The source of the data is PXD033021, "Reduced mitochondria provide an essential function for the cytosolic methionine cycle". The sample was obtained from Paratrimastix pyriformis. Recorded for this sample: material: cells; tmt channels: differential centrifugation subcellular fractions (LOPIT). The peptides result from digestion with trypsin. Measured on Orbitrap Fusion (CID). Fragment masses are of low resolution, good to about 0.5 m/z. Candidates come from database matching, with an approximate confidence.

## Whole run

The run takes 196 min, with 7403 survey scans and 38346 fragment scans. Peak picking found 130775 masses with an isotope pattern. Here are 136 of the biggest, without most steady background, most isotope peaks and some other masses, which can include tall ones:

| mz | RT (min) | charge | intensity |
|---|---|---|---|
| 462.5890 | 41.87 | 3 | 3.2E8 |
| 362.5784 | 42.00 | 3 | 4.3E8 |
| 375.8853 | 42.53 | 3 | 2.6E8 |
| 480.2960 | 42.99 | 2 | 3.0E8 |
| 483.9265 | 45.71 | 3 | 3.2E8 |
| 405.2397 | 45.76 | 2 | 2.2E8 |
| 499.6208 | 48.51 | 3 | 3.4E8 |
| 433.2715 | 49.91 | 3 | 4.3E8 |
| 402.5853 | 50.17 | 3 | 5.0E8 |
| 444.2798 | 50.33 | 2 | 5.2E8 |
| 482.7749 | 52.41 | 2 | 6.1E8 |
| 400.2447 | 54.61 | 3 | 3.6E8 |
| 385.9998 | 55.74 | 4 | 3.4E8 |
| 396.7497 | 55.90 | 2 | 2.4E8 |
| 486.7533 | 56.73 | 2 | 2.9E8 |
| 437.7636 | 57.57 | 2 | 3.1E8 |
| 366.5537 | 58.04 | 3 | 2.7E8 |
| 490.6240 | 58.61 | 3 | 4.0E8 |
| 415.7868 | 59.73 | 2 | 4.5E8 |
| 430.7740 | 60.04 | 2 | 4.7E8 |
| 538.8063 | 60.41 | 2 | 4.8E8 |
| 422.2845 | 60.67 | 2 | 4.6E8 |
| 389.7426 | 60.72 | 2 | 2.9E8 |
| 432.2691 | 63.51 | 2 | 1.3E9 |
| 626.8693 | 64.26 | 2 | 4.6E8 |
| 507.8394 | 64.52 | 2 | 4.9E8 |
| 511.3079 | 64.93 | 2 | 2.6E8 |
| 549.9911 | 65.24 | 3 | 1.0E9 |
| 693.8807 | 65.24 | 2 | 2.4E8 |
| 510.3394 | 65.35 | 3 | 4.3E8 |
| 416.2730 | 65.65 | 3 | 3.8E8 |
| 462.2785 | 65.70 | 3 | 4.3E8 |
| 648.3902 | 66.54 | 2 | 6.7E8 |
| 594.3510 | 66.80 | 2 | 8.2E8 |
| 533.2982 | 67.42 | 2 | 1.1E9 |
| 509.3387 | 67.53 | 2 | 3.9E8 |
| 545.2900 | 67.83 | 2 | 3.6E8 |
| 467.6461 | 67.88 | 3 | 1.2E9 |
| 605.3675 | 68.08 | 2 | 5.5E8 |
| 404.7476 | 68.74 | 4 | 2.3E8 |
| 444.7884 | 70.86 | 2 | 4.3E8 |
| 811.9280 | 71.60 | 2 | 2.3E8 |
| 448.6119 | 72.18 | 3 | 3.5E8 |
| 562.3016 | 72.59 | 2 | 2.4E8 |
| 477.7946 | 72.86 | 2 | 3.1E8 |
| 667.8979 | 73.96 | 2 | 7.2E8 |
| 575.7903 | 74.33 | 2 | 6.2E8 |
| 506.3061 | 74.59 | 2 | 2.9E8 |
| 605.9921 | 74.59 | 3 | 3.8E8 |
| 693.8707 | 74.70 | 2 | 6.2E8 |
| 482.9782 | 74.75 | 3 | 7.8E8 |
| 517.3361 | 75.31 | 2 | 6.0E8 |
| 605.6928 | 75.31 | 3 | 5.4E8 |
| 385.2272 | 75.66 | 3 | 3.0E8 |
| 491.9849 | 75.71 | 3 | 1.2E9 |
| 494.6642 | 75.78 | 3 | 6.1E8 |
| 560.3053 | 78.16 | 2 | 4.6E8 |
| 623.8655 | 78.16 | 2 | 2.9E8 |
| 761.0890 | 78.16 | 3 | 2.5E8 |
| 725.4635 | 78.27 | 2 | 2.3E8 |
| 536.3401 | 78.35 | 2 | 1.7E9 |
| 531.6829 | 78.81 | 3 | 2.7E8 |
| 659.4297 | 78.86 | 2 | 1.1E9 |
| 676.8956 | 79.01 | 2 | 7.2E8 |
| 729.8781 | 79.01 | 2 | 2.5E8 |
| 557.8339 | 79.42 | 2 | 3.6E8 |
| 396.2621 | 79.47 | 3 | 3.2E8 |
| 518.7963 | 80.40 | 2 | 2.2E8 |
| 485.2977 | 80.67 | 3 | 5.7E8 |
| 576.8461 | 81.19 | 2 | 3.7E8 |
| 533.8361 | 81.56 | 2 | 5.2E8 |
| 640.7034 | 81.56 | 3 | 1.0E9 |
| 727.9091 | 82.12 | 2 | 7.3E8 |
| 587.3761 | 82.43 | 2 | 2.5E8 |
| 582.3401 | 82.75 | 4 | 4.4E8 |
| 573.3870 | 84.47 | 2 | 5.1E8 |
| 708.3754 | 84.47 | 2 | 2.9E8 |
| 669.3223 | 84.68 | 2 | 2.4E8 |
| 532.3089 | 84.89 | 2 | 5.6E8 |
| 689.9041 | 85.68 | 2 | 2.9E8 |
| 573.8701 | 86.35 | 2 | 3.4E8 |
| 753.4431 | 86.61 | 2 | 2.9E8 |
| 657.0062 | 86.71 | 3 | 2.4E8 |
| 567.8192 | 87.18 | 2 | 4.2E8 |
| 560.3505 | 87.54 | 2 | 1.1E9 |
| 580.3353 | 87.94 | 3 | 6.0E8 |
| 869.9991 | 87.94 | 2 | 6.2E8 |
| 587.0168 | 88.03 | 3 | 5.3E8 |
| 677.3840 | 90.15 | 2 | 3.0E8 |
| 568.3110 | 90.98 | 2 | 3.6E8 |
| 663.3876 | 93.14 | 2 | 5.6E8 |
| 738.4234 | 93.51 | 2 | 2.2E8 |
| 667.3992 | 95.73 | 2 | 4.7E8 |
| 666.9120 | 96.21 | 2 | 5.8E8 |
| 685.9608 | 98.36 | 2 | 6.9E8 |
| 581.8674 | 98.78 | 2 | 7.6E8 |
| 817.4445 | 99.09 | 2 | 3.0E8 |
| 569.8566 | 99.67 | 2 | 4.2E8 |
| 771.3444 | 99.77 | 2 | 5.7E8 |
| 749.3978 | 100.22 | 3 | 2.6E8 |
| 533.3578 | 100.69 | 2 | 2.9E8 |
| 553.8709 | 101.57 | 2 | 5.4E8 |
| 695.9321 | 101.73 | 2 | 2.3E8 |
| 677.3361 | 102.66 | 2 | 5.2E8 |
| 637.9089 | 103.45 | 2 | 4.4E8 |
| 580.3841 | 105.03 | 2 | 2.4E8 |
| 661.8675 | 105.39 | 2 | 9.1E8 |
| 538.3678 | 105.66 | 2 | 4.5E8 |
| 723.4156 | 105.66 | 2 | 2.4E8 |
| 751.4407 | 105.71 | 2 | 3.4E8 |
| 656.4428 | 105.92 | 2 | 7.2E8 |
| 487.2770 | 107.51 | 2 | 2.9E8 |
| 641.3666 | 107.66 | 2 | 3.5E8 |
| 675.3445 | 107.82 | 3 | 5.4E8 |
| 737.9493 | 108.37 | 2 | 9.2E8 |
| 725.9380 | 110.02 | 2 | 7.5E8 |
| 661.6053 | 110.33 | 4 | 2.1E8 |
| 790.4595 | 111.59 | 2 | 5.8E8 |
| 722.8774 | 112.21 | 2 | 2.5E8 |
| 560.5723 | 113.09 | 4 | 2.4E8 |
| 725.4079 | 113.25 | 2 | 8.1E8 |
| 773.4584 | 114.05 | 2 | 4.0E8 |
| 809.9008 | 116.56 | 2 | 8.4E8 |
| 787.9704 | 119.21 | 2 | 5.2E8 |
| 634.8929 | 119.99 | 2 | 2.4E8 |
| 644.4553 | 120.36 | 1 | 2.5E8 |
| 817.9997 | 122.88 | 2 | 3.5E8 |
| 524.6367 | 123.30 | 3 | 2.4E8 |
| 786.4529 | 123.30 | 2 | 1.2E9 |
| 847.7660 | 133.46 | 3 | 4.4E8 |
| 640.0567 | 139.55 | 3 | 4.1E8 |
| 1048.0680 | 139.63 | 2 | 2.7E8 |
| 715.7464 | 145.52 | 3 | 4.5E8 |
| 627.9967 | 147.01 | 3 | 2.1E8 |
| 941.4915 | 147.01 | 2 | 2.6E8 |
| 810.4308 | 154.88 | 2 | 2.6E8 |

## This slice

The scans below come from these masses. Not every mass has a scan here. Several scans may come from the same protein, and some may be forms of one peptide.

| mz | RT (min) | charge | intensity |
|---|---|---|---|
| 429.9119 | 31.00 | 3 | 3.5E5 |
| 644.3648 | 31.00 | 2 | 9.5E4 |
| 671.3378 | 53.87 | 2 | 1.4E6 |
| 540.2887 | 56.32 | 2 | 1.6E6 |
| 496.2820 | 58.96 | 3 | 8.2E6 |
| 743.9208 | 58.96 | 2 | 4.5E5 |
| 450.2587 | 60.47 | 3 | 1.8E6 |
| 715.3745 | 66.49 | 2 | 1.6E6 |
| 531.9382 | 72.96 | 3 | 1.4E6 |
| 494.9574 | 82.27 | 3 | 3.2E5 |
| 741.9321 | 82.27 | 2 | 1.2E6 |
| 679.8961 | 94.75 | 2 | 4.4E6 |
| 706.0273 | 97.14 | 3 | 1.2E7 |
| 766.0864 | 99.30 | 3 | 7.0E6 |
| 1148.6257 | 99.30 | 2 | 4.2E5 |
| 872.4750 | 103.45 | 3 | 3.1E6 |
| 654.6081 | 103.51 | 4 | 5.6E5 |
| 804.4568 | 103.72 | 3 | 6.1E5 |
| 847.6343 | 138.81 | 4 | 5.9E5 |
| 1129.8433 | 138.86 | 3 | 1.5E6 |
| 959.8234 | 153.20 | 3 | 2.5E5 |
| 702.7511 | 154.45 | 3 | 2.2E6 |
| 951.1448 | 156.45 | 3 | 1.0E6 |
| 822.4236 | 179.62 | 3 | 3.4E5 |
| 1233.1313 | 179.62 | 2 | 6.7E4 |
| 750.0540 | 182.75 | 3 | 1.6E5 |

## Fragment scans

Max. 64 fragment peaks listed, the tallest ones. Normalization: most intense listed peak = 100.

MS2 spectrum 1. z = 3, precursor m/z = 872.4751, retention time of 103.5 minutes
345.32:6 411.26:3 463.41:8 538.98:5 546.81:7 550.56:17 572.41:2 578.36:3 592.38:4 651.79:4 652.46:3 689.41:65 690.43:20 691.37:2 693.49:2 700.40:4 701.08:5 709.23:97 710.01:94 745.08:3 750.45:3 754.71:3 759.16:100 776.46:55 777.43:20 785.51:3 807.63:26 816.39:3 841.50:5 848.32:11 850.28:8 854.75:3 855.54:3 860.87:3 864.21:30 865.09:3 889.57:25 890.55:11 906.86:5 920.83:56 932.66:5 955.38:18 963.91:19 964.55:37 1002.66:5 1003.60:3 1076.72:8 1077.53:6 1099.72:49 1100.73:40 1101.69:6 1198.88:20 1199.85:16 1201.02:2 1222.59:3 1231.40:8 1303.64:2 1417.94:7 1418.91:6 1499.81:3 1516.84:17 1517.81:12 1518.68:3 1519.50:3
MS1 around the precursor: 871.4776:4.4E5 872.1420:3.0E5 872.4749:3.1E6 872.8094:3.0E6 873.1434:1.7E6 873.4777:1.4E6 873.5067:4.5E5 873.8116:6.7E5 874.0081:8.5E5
What it could be:
* [TMT6plex]-RGENFVGSPEDVPIISPESK[TMT6plex] (0.99)
Assigned peaks: 345.32 = y4^2, 463.41 = y2, 538.98 = b8^2, 550.56 = y8^2, 572.41 = b3, 592.38 = y3, 651.79 = b10^2, 689.41 = y4, 690.43 = y4 M+1, 700.40 = b11-H2O^2, 709.23 = b11^2, 759.16 = b12^2, 776.46 = y5, 777.43 = y5 M+1, 807.63 = b13^2, 816.39 = b5-NH3, 864.21 = b14^2, 889.57 = y6, 890.55 = y6 M+1, 920.83 = b15^2, 932.66 = b6, 955.38 = b16-H2O^2 or b16-NH3^2, 963.91 = b16^2, 1002.66 = y7, 1076.72 = b8, 1077.53 = b8 M+1, 1099.72 = y8, 1100.73 = y8 M+1, 1198.88 = y9, 1199.85 = y9 M+1, 1499.81 = b12-NH3, 1516.84 = b12, 1517.81 = b12 M+1

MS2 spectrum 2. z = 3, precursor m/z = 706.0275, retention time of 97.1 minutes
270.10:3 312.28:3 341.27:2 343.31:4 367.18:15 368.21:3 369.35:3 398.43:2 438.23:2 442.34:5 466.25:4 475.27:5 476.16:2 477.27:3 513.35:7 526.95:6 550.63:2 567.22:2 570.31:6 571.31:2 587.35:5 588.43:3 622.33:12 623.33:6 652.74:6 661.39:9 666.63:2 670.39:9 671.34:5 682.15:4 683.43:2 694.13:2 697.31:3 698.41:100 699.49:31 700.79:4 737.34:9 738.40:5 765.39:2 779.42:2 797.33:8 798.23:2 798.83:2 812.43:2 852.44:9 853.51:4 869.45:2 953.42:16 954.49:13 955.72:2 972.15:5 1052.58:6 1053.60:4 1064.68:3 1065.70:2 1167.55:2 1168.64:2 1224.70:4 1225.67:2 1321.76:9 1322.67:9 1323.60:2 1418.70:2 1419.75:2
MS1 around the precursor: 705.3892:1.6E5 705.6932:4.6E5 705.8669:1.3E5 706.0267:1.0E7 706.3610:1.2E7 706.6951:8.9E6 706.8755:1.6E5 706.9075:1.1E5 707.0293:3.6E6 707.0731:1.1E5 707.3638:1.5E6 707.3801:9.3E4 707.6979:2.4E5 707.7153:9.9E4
What it could be:
* [TMT6plex]-IVAGQPPGDVTDDFYHR (0.99)
Assigned peaks: 312.28 = y2, 343.31 = b1, 369.35 = y5^2, 442.34 = b2, 466.25 = b8-H2O^2, 475.27 = y3, 476.16 = y3 M+1, 477.27 = y7^2, 513.35 = b3, 526.95 = y8^2, 570.31 = b4, 571.31 = b4 M+1, 622.33 = y4, 623.33 = y4 M+1, 661.39 = y11^2, 670.39 = a5, 698.41 = b5, 699.49 = b5 M+1, 700.79 = y12-H2O^2, 737.34 = y5, 738.40 = y5 M+1, 812.43 = b14-H2O^2, 852.44 = y6, 853.51 = y6 M+1, 953.42 = y7, 1052.58 = y8, 1053.60 = y8 M+1, 1064.68 = b9, 1065.70 = b9 M+1, 1167.55 = y9, 1321.76 = y11, 1322.67 = y11 M+1, 1418.70 = y12, 1419.75 = y12 M+1

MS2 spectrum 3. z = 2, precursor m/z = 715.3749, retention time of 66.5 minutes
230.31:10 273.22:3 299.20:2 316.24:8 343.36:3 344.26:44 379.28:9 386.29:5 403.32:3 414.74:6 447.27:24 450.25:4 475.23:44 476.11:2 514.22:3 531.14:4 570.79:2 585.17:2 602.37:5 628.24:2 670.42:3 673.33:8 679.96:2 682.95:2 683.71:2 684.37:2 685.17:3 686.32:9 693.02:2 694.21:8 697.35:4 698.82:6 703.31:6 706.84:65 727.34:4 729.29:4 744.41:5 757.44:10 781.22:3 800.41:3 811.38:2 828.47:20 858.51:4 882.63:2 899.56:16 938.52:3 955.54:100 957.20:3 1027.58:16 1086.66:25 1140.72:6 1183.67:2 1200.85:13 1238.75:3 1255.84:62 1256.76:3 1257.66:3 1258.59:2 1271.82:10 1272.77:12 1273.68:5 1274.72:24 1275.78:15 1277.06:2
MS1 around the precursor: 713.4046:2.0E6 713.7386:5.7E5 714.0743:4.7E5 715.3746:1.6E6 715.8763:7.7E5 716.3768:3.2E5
What it could be:
* [TMT6plex]-NMPNAAAQIDR (0.99)
Assigned peaks: 273.22 = y2-NH3, 316.24 = a1, 344.26 = b1, 386.29 = y3-NH3, 403.32 = y3, 447.27 = a2, 475.23 = b2, 476.11 = b2 M+1, 514.22 = y4-NH3, 531.14 = y4, 602.37 = y5, 673.33 = y6, 686.32 = b4, 706.84 = precursor-H2O^2, 727.34 = y7-NH3, 744.41 = y7, 757.44 = b5, 800.41 = a6, 828.47 = b6, 858.51 = y8, 882.63 = b7-NH3, 899.56 = b7, 938.52 = y9-NH3, 955.54 = y9, 1027.58 = b8, 1086.66 = y10, 1140.72 = b9, 1238.75 = b10-NH3, 1255.84 = b10, 1256.76 = b10 M+1

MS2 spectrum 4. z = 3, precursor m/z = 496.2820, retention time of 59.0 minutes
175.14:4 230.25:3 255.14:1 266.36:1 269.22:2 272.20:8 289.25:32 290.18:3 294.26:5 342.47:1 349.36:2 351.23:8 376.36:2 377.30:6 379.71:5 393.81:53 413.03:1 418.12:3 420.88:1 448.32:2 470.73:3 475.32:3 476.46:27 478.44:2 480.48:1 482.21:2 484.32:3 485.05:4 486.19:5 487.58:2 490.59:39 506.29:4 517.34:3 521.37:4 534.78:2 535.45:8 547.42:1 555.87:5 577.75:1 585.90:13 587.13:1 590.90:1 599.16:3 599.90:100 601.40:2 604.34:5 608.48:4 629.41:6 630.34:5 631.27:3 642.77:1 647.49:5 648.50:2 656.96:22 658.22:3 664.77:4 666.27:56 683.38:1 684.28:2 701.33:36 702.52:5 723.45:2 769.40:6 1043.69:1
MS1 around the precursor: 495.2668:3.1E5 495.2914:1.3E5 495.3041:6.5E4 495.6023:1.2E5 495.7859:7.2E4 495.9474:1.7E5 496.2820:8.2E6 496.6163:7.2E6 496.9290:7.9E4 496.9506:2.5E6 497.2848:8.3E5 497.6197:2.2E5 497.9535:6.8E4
What it could be:
* [TMT6plex]-FVPGRPSVENR (0.99)
Assigned peaks: 175.14 = y1, 272.20 = y2-NH3, 289.25 = y2, 351.23 = y6^2, 377.30 = b1, 393.81 = b5^2, 418.12 = y3, 448.32 = a2, 476.46 = b2, 490.59 = precursor-H2O^3, 506.29 = y9^2, 517.34 = y4, 535.45 = b8^2, 555.87 = y10^2, 599.90 = b9^2, 604.34 = y5, 656.96 = b10^2, 701.33 = y6, 702.52 = y6 M+1

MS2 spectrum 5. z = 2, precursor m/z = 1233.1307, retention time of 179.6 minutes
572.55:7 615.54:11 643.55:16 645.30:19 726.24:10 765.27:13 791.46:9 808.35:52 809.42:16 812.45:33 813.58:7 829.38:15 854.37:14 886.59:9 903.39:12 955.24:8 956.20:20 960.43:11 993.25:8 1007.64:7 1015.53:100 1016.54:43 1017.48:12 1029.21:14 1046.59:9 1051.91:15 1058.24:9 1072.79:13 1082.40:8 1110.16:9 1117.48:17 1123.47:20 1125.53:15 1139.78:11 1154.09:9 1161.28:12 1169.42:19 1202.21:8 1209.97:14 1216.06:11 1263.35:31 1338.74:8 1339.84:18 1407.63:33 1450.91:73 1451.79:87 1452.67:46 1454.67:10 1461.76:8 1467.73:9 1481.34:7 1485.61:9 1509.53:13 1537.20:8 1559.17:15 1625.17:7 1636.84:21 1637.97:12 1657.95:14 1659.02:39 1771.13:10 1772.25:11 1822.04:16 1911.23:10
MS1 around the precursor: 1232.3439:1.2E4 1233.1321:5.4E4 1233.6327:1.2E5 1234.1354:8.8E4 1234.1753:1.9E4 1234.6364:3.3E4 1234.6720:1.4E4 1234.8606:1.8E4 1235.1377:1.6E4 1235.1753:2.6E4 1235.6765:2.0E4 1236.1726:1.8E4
What it could be:
* [TMT6plex]-AVGWWADPILFGDYPLEMR (0.90)
Assigned peaks: 615.54 = a4, 643.55 = b4, 645.30 = y5, 726.24 = y12^2, 791.46 = y6-NH3, 808.35 = y6, 809.42 = y6 M+1, 829.38 = b5, 1015.53 = b7, 1016.54 = b7 M+1, 1338.74 = b10, 1450.91 = y12, 1467.73 = b11-H2O, 1485.61 = b11, 1636.84 = y14, 1637.97 = y14 M+1, 1657.95 = b13

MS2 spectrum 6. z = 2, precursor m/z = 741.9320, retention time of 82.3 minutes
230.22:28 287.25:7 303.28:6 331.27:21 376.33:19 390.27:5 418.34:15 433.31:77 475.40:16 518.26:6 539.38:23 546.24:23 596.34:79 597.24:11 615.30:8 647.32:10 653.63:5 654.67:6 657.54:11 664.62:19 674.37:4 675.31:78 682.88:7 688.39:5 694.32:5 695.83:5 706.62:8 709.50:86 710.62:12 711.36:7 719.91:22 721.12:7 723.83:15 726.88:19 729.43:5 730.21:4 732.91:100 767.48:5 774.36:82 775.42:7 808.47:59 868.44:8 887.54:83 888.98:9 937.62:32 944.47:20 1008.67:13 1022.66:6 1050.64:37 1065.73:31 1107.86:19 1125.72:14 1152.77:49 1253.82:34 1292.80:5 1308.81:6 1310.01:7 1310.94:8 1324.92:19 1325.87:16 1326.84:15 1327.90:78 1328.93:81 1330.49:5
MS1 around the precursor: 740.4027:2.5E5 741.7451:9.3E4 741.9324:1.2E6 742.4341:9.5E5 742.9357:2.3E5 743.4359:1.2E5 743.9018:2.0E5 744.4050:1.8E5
What it could be:
* [TMT6plex]-TSGAEVLYGK[TMT6plex] (0.99)
Assigned peaks: 303.28 = a1, 331.27 = b1, 376.33 = y1, 390.27 = a2, 418.34 = b2, 433.31 = y2, 475.40 = b3, 518.26 = a4, 546.24 = b4, 596.34 = y3, 597.24 = y3 M+1, 647.32 = a5, 657.54 = b5-H2O, 675.31 = b5, 709.50 = y4, 710.62 = y4 M+1, 732.91 = precursor-H2O^2, 774.36 = b6, 775.42 = b6 M+1, 808.47 = y5, 887.54 = b7, 937.62 = y6, 1008.67 = y7, 1022.66 = a8, 1050.64 = b8, 1065.73 = y8, 1107.86 = b9, 1152.77 = y9

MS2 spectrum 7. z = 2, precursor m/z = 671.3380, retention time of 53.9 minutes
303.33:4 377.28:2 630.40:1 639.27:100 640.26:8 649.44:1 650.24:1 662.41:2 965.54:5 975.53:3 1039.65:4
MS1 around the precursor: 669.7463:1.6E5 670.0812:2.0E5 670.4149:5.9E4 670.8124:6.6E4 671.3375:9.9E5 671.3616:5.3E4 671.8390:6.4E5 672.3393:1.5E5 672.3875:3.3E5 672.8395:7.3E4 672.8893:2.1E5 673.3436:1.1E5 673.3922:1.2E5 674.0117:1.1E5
What it could be:
* [TMT6plex]-M[Oxidation]PTFTSEQR (0.90)
Assigned peaks: 303.33 = y2, 377.28 = b1, 662.41 = precursor-H2O^2, 965.54 = y8, 1039.65 = b7

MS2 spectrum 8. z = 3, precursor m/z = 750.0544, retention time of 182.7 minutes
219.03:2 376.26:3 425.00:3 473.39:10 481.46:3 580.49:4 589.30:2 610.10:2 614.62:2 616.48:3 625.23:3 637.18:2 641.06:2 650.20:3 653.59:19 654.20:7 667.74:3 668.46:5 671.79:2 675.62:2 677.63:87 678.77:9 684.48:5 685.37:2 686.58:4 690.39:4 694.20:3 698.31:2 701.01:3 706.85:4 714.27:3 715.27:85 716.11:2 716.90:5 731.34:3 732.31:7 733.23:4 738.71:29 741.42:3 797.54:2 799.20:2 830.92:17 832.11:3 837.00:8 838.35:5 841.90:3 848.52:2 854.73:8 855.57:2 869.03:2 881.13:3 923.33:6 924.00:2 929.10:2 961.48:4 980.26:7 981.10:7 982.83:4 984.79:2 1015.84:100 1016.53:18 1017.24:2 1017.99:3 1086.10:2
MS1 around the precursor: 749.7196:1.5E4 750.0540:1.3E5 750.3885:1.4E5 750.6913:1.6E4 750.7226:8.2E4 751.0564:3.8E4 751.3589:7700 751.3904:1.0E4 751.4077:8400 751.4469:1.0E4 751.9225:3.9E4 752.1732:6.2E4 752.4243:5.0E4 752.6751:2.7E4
What it could be:
* [TMT6plex]-ELNFDLDTAFQALHNALS (0.75)
Assigned peaks: 637.18 = y6-NH3, 654.20 = y6, 701.01 = y13^2, 715.27 = b4-H2O, 716.11 = b4-H2O M+1, 961.48 = b6, 1015.84 = b16^2

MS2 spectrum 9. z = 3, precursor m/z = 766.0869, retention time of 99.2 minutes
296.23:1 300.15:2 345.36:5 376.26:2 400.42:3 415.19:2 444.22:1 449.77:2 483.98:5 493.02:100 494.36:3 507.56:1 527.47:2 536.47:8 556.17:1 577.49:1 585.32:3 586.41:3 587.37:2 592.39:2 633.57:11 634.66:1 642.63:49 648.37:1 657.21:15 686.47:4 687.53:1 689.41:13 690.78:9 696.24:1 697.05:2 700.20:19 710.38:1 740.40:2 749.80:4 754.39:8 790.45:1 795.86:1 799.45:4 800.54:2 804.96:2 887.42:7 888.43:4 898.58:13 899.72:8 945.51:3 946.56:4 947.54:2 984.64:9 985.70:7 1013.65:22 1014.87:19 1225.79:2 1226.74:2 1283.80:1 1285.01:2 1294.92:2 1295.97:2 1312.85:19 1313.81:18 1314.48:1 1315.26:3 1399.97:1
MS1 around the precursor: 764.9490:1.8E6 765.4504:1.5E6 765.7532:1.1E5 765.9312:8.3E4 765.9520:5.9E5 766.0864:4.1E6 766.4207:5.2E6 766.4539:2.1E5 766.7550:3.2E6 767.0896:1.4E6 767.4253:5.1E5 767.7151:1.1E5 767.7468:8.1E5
What it could be:
* [TMT6plex]-ITNQIVDPDSPPTPSEK[TMT6plex] (0.99)
Assigned peaks: 345.36 = y4^2, 376.26 = y1, 493.02 = y7^2, 536.47 = y8^2, 633.57 = y10-H2O^2, 642.63 = y10^2, 657.21 = b10^2, 686.47 = b4, 687.53 = b4 M+1, 689.41 = y4, 700.20 = y11^2, 740.40 = y12-H2O^2, 754.39 = b12^2, 799.45 = b5, 800.54 = b5 M+1, 898.58 = b6, 899.72 = b6 M+1, 984.64 = y7, 985.70 = y7 M+1, 1013.65 = b7, 1225.79 = b9, 1312.85 = b10, 1313.81 = b10 M+1

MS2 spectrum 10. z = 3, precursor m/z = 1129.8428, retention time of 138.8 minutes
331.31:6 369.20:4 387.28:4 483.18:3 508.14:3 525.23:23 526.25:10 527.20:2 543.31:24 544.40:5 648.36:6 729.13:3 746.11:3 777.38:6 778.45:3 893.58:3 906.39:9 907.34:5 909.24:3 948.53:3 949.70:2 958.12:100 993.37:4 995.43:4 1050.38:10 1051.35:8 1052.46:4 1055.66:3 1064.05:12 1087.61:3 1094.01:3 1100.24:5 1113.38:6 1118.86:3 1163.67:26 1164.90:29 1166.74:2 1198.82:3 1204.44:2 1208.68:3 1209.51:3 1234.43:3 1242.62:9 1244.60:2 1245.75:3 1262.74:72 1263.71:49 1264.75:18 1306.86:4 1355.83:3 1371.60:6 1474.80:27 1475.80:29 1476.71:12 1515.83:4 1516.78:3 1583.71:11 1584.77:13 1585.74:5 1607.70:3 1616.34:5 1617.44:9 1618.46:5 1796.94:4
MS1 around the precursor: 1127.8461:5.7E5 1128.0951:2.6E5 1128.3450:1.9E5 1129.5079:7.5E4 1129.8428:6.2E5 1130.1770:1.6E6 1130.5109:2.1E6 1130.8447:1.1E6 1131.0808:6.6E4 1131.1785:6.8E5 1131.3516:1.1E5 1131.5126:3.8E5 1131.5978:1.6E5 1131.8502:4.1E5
What it could be:
* [TMT6plex]-EC[Carbamidomethyl]EEESGIVPDGNC[Carbamidomethyl]MAYLGEFIDPDRR (0.90)
Assigned peaks: 525.23 = y4-H2O, 526.25 = y4-H2O M+1, 543.31 = y4, 544.40 = y4 M+1, 648.36 = b3, 777.38 = b4, 778.45 = b4 M+1, 906.39 = b5, 907.34 = b5 M+1, 948.53 = y16-H2O^2, 993.37 = b6, 1050.38 = b7, 1051.35 = b7 M+1, 1087.61 = y9-NH3, 1113.38 = y19^2, 1163.67 = b8, 1244.60 = b9-H2O, 1262.74 = b9, 1263.71 = b9 M+1, 1474.80 = b11, 1475.80 = b11 M+1

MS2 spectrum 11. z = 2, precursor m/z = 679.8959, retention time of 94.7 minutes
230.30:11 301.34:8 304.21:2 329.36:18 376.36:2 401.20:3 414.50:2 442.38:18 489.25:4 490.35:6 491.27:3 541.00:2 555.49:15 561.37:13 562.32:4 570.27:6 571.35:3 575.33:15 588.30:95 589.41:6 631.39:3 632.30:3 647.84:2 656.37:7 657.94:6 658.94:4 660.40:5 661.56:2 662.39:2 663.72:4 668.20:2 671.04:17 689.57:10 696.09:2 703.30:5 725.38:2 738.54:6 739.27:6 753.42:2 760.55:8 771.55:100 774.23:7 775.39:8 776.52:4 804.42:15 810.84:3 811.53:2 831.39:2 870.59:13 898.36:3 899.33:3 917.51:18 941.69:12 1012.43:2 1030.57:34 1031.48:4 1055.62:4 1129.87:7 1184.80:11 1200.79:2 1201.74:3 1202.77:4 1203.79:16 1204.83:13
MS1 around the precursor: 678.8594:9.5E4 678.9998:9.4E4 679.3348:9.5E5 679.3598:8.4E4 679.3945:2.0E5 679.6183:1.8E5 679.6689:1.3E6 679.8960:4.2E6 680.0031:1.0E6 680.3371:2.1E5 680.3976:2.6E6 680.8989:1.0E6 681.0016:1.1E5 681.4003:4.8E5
What it could be:
* [TMT6plex]-VLLTDVANER (0.99)
Assigned peaks: 301.34 = a1, 304.21 = y2, 329.36 = b1, 401.20 = y3-NH3, 414.50 = a2, 442.38 = b2, 489.25 = y4, 555.49 = b3, 570.27 = y5-H2O, 588.30 = y5, 589.41 = y5 M+1, 656.37 = b4, 671.04 = precursor-H2O^2, 703.30 = y6, 753.42 = b5-H2O, 771.55 = b5, 804.42 = y7, 870.59 = b6, 917.51 = y8, 941.69 = b7, 1030.57 = y9, 1031.48 = y9 M+1, 1055.62 = b8, 1184.80 = b9

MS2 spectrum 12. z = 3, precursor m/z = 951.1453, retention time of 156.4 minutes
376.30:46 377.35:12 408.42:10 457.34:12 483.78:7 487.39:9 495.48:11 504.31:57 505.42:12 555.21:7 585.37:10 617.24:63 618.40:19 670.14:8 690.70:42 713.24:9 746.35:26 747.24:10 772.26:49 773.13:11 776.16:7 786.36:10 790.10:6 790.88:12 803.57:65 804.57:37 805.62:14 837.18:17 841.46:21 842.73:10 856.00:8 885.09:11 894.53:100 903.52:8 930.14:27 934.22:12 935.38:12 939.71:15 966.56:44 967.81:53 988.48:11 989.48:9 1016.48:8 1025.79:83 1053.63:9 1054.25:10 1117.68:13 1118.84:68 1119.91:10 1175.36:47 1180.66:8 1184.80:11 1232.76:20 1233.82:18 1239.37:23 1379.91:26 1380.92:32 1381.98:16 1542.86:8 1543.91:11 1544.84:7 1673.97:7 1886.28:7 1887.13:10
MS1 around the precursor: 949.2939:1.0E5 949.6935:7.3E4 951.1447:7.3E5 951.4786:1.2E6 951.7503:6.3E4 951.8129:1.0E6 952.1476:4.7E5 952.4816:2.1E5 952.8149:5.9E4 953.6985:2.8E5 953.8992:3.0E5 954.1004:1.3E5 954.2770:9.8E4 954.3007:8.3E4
What it could be:
* [TMT6plex]-QVQQQFEDFYEDVYGELQK[TMT6plex] (0.99)
Assigned peaks: 376.30 = y1, 377.35 = y1 M+1, 457.34 = b2, 483.78 = y6^2, 487.39 = y2-NH3, 504.31 = y2, 505.42 = y2 M+1, 585.37 = b3, 617.24 = y3, 618.40 = y3 M+1, 690.70 = b9^2, 713.24 = b4, 746.35 = y4, 747.24 = y4 M+1, 772.26 = b10^2, 786.36 = y5-NH3, 803.57 = y5, 804.57 = y5 M+1, 841.46 = b5, 885.09 = b12-H2O^2, 966.56 = y6, 988.48 = b6, 1053.63 = b15^2, 1117.68 = b7, 1180.66 = y8, 1232.76 = b8, 1233.82 = b8 M+1, 1379.91 = b9, 1542.86 = b10

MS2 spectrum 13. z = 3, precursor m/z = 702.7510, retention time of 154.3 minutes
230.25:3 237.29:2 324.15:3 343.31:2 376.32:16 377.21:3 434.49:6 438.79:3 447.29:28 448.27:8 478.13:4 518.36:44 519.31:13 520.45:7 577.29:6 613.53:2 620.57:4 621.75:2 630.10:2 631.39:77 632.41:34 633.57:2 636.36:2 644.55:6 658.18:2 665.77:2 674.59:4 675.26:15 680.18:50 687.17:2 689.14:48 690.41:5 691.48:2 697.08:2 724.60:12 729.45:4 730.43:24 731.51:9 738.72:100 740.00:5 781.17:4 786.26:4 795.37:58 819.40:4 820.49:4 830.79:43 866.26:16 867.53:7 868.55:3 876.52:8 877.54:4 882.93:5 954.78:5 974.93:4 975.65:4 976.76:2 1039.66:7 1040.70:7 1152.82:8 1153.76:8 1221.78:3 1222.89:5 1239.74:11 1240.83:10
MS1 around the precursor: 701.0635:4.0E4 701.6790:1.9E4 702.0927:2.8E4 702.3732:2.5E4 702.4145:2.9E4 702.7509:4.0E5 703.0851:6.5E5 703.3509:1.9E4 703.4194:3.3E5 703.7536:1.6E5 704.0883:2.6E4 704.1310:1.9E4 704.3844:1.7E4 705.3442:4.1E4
What it could be:
* [TMT6plex]-IAYLEGYLSHVLAAK[TMT6plex] (0.99)
Assigned peaks: 343.31 = b1, 376.32 = y1, 377.21 = y1 M+1, 434.49 = y6^2, 447.29 = y2, 448.27 = y2 M+1, 518.36 = y3, 519.31 = y3 M+1, 613.53 = y4-H2O, 631.39 = y4, 632.41 = y4 M+1, 644.55 = y10^2, 680.18 = b10-H2O^2, 689.14 = b10^2, 690.41 = b4, 691.48 = b4 M+1, 729.45 = b11-H2O^2, 730.43 = y5, 731.51 = y5 M+1, 738.72 = b11^2, 795.37 = b12^2, 819.40 = b5, 830.79 = b13^2, 866.26 = b14^2, 867.53 = y6, 868.55 = y6 M+1, 876.52 = b6, 877.54 = b6 M+1, 1039.66 = b7, 1239.74 = b9, 1240.83 = b9 M+1

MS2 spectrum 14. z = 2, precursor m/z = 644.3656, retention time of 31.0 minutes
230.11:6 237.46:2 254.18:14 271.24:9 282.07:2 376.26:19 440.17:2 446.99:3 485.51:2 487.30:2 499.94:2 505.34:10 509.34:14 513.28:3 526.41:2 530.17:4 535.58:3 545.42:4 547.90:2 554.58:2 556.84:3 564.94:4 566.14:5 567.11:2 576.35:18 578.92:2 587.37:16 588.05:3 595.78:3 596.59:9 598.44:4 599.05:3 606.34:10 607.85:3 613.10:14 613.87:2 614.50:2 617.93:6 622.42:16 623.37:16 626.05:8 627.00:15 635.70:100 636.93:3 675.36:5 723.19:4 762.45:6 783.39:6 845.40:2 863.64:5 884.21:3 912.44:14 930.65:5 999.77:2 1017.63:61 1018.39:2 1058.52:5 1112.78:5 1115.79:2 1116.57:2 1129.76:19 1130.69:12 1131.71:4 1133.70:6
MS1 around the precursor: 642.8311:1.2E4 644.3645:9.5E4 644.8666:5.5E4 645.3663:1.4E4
What it could be:
* NRPGTSVAEK[TMT6plex] (0.99)
Assigned peaks: 254.18 = b2-NH3, 271.24 = b2, 376.26 = y1, 487.30 = y2-H2O, 505.34 = y2, 509.34 = y8^2 or b5-NH3, 526.41 = b5, 576.35 = y3, 587.37 = y9^2, 635.70 = precursor-H2O^2, 675.36 = y4, 762.45 = y5, 783.39 = b8, 845.40 = y6-H2O, 863.64 = y6, 912.44 = b9, 1017.63 = y8

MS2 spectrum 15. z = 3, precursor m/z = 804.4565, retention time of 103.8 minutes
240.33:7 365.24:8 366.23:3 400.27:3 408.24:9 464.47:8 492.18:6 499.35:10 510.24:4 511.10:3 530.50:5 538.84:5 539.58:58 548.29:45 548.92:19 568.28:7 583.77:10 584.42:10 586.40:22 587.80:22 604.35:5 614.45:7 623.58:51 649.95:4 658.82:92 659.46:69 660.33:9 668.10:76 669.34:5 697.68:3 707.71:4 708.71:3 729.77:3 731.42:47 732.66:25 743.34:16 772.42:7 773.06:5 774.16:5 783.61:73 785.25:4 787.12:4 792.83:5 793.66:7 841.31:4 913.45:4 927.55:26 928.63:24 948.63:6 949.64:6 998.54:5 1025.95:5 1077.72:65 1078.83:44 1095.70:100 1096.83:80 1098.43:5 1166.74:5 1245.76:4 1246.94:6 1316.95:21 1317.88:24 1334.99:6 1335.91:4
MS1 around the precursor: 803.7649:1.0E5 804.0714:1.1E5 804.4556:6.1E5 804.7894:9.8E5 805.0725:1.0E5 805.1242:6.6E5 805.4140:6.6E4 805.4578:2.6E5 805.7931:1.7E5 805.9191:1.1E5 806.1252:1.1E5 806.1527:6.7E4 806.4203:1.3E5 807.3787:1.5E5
What it could be:
* [TMT6plex]-AVVSPPPAEPAAPAPVPGSTTLR (0.90)
Assigned peaks: 400.27 = b2, 464.47 = y9^2, 499.35 = b3, 539.58 = b9^2 or y11-H2O^2, 548.29 = y11^2, 583.77 = y12^2, 586.40 = b4, 587.80 = b10^2, 614.45 = b11-H2O^2, 623.58 = b11^2, 649.95 = b12-H2O^2, 658.82 = b12^2, 668.10 = y14^2, 731.42 = y7, 743.34 = b14^2, 913.45 = y19^2, 927.55 = y9, 948.63 = b8, 998.54 = y10, 1077.72 = b9, 1078.83 = b9 M+1, 1095.70 = y11, 1096.83 = y11 M+1, 1166.74 = y12, 1245.76 = b11

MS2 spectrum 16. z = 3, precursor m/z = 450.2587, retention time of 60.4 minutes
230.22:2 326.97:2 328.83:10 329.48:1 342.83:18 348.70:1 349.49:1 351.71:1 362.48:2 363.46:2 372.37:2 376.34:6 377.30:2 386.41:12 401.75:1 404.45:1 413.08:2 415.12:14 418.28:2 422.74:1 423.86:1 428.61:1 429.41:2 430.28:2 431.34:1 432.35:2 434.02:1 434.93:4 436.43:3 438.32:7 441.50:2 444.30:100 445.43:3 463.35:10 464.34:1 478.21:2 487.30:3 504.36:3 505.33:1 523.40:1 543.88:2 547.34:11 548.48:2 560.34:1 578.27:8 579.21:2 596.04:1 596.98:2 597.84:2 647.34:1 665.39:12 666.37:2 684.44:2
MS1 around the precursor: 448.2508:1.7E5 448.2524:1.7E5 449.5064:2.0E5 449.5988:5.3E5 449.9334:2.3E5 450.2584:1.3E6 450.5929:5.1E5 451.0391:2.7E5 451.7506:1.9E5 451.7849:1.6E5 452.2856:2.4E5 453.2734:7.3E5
What it could be:
* [TMT6plex]-LFGHSDSK[TMT6plex] (0.95)
Assigned peaks: 342.83 = b4^2, 376.34 = y1, 386.41 = b5^2, 434.93 = b6-H2O^2, 463.35 = y2, 464.34 = y2 M+1, 487.30 = b7^2, 547.34 = b3, 548.48 = b3 M+1, 578.27 = y3, 579.21 = y3 M+1, 665.39 = y4, 666.37 = y4 M+1, 684.44 = b4

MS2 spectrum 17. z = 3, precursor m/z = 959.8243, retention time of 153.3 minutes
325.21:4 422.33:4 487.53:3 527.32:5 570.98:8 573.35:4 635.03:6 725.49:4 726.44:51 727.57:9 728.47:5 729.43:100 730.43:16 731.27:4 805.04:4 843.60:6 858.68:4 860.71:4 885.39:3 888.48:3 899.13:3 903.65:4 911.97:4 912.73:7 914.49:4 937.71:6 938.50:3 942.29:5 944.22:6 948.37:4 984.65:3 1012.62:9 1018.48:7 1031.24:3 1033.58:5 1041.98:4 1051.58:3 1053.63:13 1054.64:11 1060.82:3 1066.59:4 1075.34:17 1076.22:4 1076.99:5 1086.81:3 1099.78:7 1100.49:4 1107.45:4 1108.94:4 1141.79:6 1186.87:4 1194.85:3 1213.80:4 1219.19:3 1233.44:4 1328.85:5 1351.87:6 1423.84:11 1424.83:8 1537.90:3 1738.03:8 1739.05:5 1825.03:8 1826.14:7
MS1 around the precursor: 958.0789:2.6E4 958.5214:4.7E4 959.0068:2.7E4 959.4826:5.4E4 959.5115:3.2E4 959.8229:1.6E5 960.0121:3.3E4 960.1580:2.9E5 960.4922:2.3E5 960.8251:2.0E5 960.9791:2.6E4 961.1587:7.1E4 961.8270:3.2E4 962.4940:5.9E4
What it could be:
* [TMT6plex]-GPWGVPNLGPFGEAESPLNPPLSC[Carbamidomethyl]R (0.99)
Assigned peaks: 422.33 = y3, 570.98 = y10^2, 726.44 = b5, 727.57 = b5 M+1, 729.43 = y6, 730.43 = y6 M+1, 805.04 = b14^2, 843.60 = y7, 860.71 = b15-H2O^2, 914.49 = y17^2, 937.71 = b7, 1033.58 = b8-NH3, 1053.63 = y9, 1054.64 = y9 M+1, 1075.34 = b19^2, 1351.87 = b11, 1537.90 = b13, 1738.03 = b15, 1739.05 = b15 M+1, 1825.03 = b16, 1826.14 = b16 M+1

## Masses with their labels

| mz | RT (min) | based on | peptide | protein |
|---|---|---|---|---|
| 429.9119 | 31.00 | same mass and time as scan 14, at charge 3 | NRPGTSVAEK[TMT6plex] | Etoposide-induced protein 2.4-domain-containing protein (A0ABQ8UPA2) |
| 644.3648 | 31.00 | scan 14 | NRPGTSVAEK[TMT6plex] | Etoposide-induced protein 2.4-domain-containing protein (A0ABQ8UPA2) |
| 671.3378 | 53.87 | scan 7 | [TMT6plex]-M[Oxidation]PTFTSEQR | Beta-glucosidase 4 (A0ABQ8URW1) |
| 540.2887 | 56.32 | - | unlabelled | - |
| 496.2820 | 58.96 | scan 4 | [TMT6plex]-FVPGRPSVENR | Nudix hydrolase domain-containing protein (A0ABQ8USA1) |
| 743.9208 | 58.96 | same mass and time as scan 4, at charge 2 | [TMT6plex]-FVPGRPSVENR | Nudix hydrolase domain-containing protein (A0ABQ8USA1) |
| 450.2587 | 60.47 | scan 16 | [TMT6plex]-LFGHSDSK[TMT6plex] | Splicing factor U2af 38 kDa subunit (A0ABQ8UJR6) |
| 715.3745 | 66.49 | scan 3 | [TMT6plex]-NMPNAAAQIDR | Splicing factor U2af 38 kDa subunit (A0ABQ8UJR6) |
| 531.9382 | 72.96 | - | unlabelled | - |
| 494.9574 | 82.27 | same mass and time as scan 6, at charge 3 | [TMT6plex]-TSGAEVLYGK[TMT6plex] | S-adenosylmethionine-dependent methyltransferase (A0ABQ8UTB0) |
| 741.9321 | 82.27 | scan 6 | [TMT6plex]-TSGAEVLYGK[TMT6plex] | S-adenosylmethionine-dependent methyltransferase (A0ABQ8UTB0) |
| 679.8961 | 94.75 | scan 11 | [TMT6plex]-VLLTDVANER | S-adenosylmethionine-dependent methyltransferase (A0ABQ8UTB0) |
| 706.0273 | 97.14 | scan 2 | [TMT6plex]-IVAGQPPGDVTDDFYHR | Beta-glucosidase 4 (A0ABQ8URW1) |
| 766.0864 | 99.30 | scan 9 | [TMT6plex]-ITNQIVDPDSPPTPSEK[TMT6plex] | Etoposide-induced protein 2.4-domain-containing protein (A0ABQ8UPA2) |
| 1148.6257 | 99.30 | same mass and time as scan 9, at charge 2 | [TMT6plex]-ITNQIVDPDSPPTPSEK[TMT6plex] | Etoposide-induced protein 2.4-domain-containing protein (A0ABQ8UPA2) |
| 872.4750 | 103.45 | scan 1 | [TMT6plex]-RGENFVGSPEDVPIISPESK[TMT6plex] | S-adenosylmethionine-dependent methyltransferase (A0ABQ8UTB0) |
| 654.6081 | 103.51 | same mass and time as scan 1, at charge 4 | [TMT6plex]-RGENFVGSPEDVPIISPESK[TMT6plex] | S-adenosylmethionine-dependent methyltransferase (A0ABQ8UTB0) |
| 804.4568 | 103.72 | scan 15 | [TMT6plex]-AVVSPPPAEPAAPAPVPGSTTLR | S-adenosylmethionine-dependent methyltransferase (A0ABQ8UTB0) |
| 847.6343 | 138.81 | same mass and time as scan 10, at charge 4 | [TMT6plex]-EC[Carbamidomethyl]EEESGIVPDGNC[Carbamidomethyl]MAYLGEFIDPDRR | Nudix hydrolase domain-containing protein (A0ABQ8USA1) |
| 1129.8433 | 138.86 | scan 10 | [TMT6plex]-EC[Carbamidomethyl]EEESGIVPDGNC[Carbamidomethyl]MAYLGEFIDPDRR | Nudix hydrolase domain-containing protein (A0ABQ8USA1) |
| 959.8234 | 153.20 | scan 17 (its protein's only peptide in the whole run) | [TMT6plex]-GPWGVPNLGPFGEAESPLNPPLSC[Carbamidomethyl]R | Synaptojanin (A0ABQ8UAV4) (rests on one peptide) |
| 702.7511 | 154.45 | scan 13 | [TMT6plex]-IAYLEGYLSHVLAAK[TMT6plex] | Beta-glucosidase 4 (A0ABQ8URW1) |
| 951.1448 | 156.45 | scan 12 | [TMT6plex]-QVQQQFEDFYEDVYGELQK[TMT6plex] | Splicing factor U2af 38 kDa subunit (A0ABQ8UJR6) |
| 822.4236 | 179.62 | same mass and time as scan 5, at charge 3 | [TMT6plex]-AVGWWADPILFGDYPLEMR | Beta-glucosidase 4 (A0ABQ8URW1) |
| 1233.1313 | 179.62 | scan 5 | [TMT6plex]-AVGWWADPILFGDYPLEMR | Beta-glucosidase 4 (A0ABQ8URW1) |
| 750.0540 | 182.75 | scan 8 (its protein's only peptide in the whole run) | [TMT6plex]-ELNFDLDTAFQALHNALS (uncertain) | Vacuolar protein sorting-associated protein 28 homolog (A0ABQ8UBK6), if the peptide is right (rests on one peptide) |

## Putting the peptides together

- Scans 1, 6, 11 and 15: 4 peptides of S-adenosylmethionine-dependent methyltransferase (PAPYR_994, A0ABQ8UTB0). These scans cover residues 374-393, 405-427, 604-613 and 753-762 of its 1026 residues.
- Scans 2, 5, 7 and 13: 4 peptides of Beta-glucosidase 4 (PAPYR_3664, A0ABQ8URW1). These scans cover residues 53-69, 273-291, 298-306 and 410-424 of its 482 residues.
- Scans 3, 12 and 16: 3 peptides of Splicing factor U2af 38 kDa subunit (PAPYR_5106, A0ABQ8UJR6). These scans cover residues 61-71, 73-91 and 184-191 of its 312 residues.
- Scans 4 and 10: 2 peptides of Nudix hydrolase domain-containing protein (PAPYR_3430, A0ABQ8USA1). These scans cover residues 70-96 and 107-117 of its 171 residues.
- Scans 9 and 14: 2 peptides of Etoposide-induced protein 2.4-domain-containing protein (PAPYR_3829, A0ABQ8UPA2). These scans cover residues 112-128 and 196-205 of its 308 residues.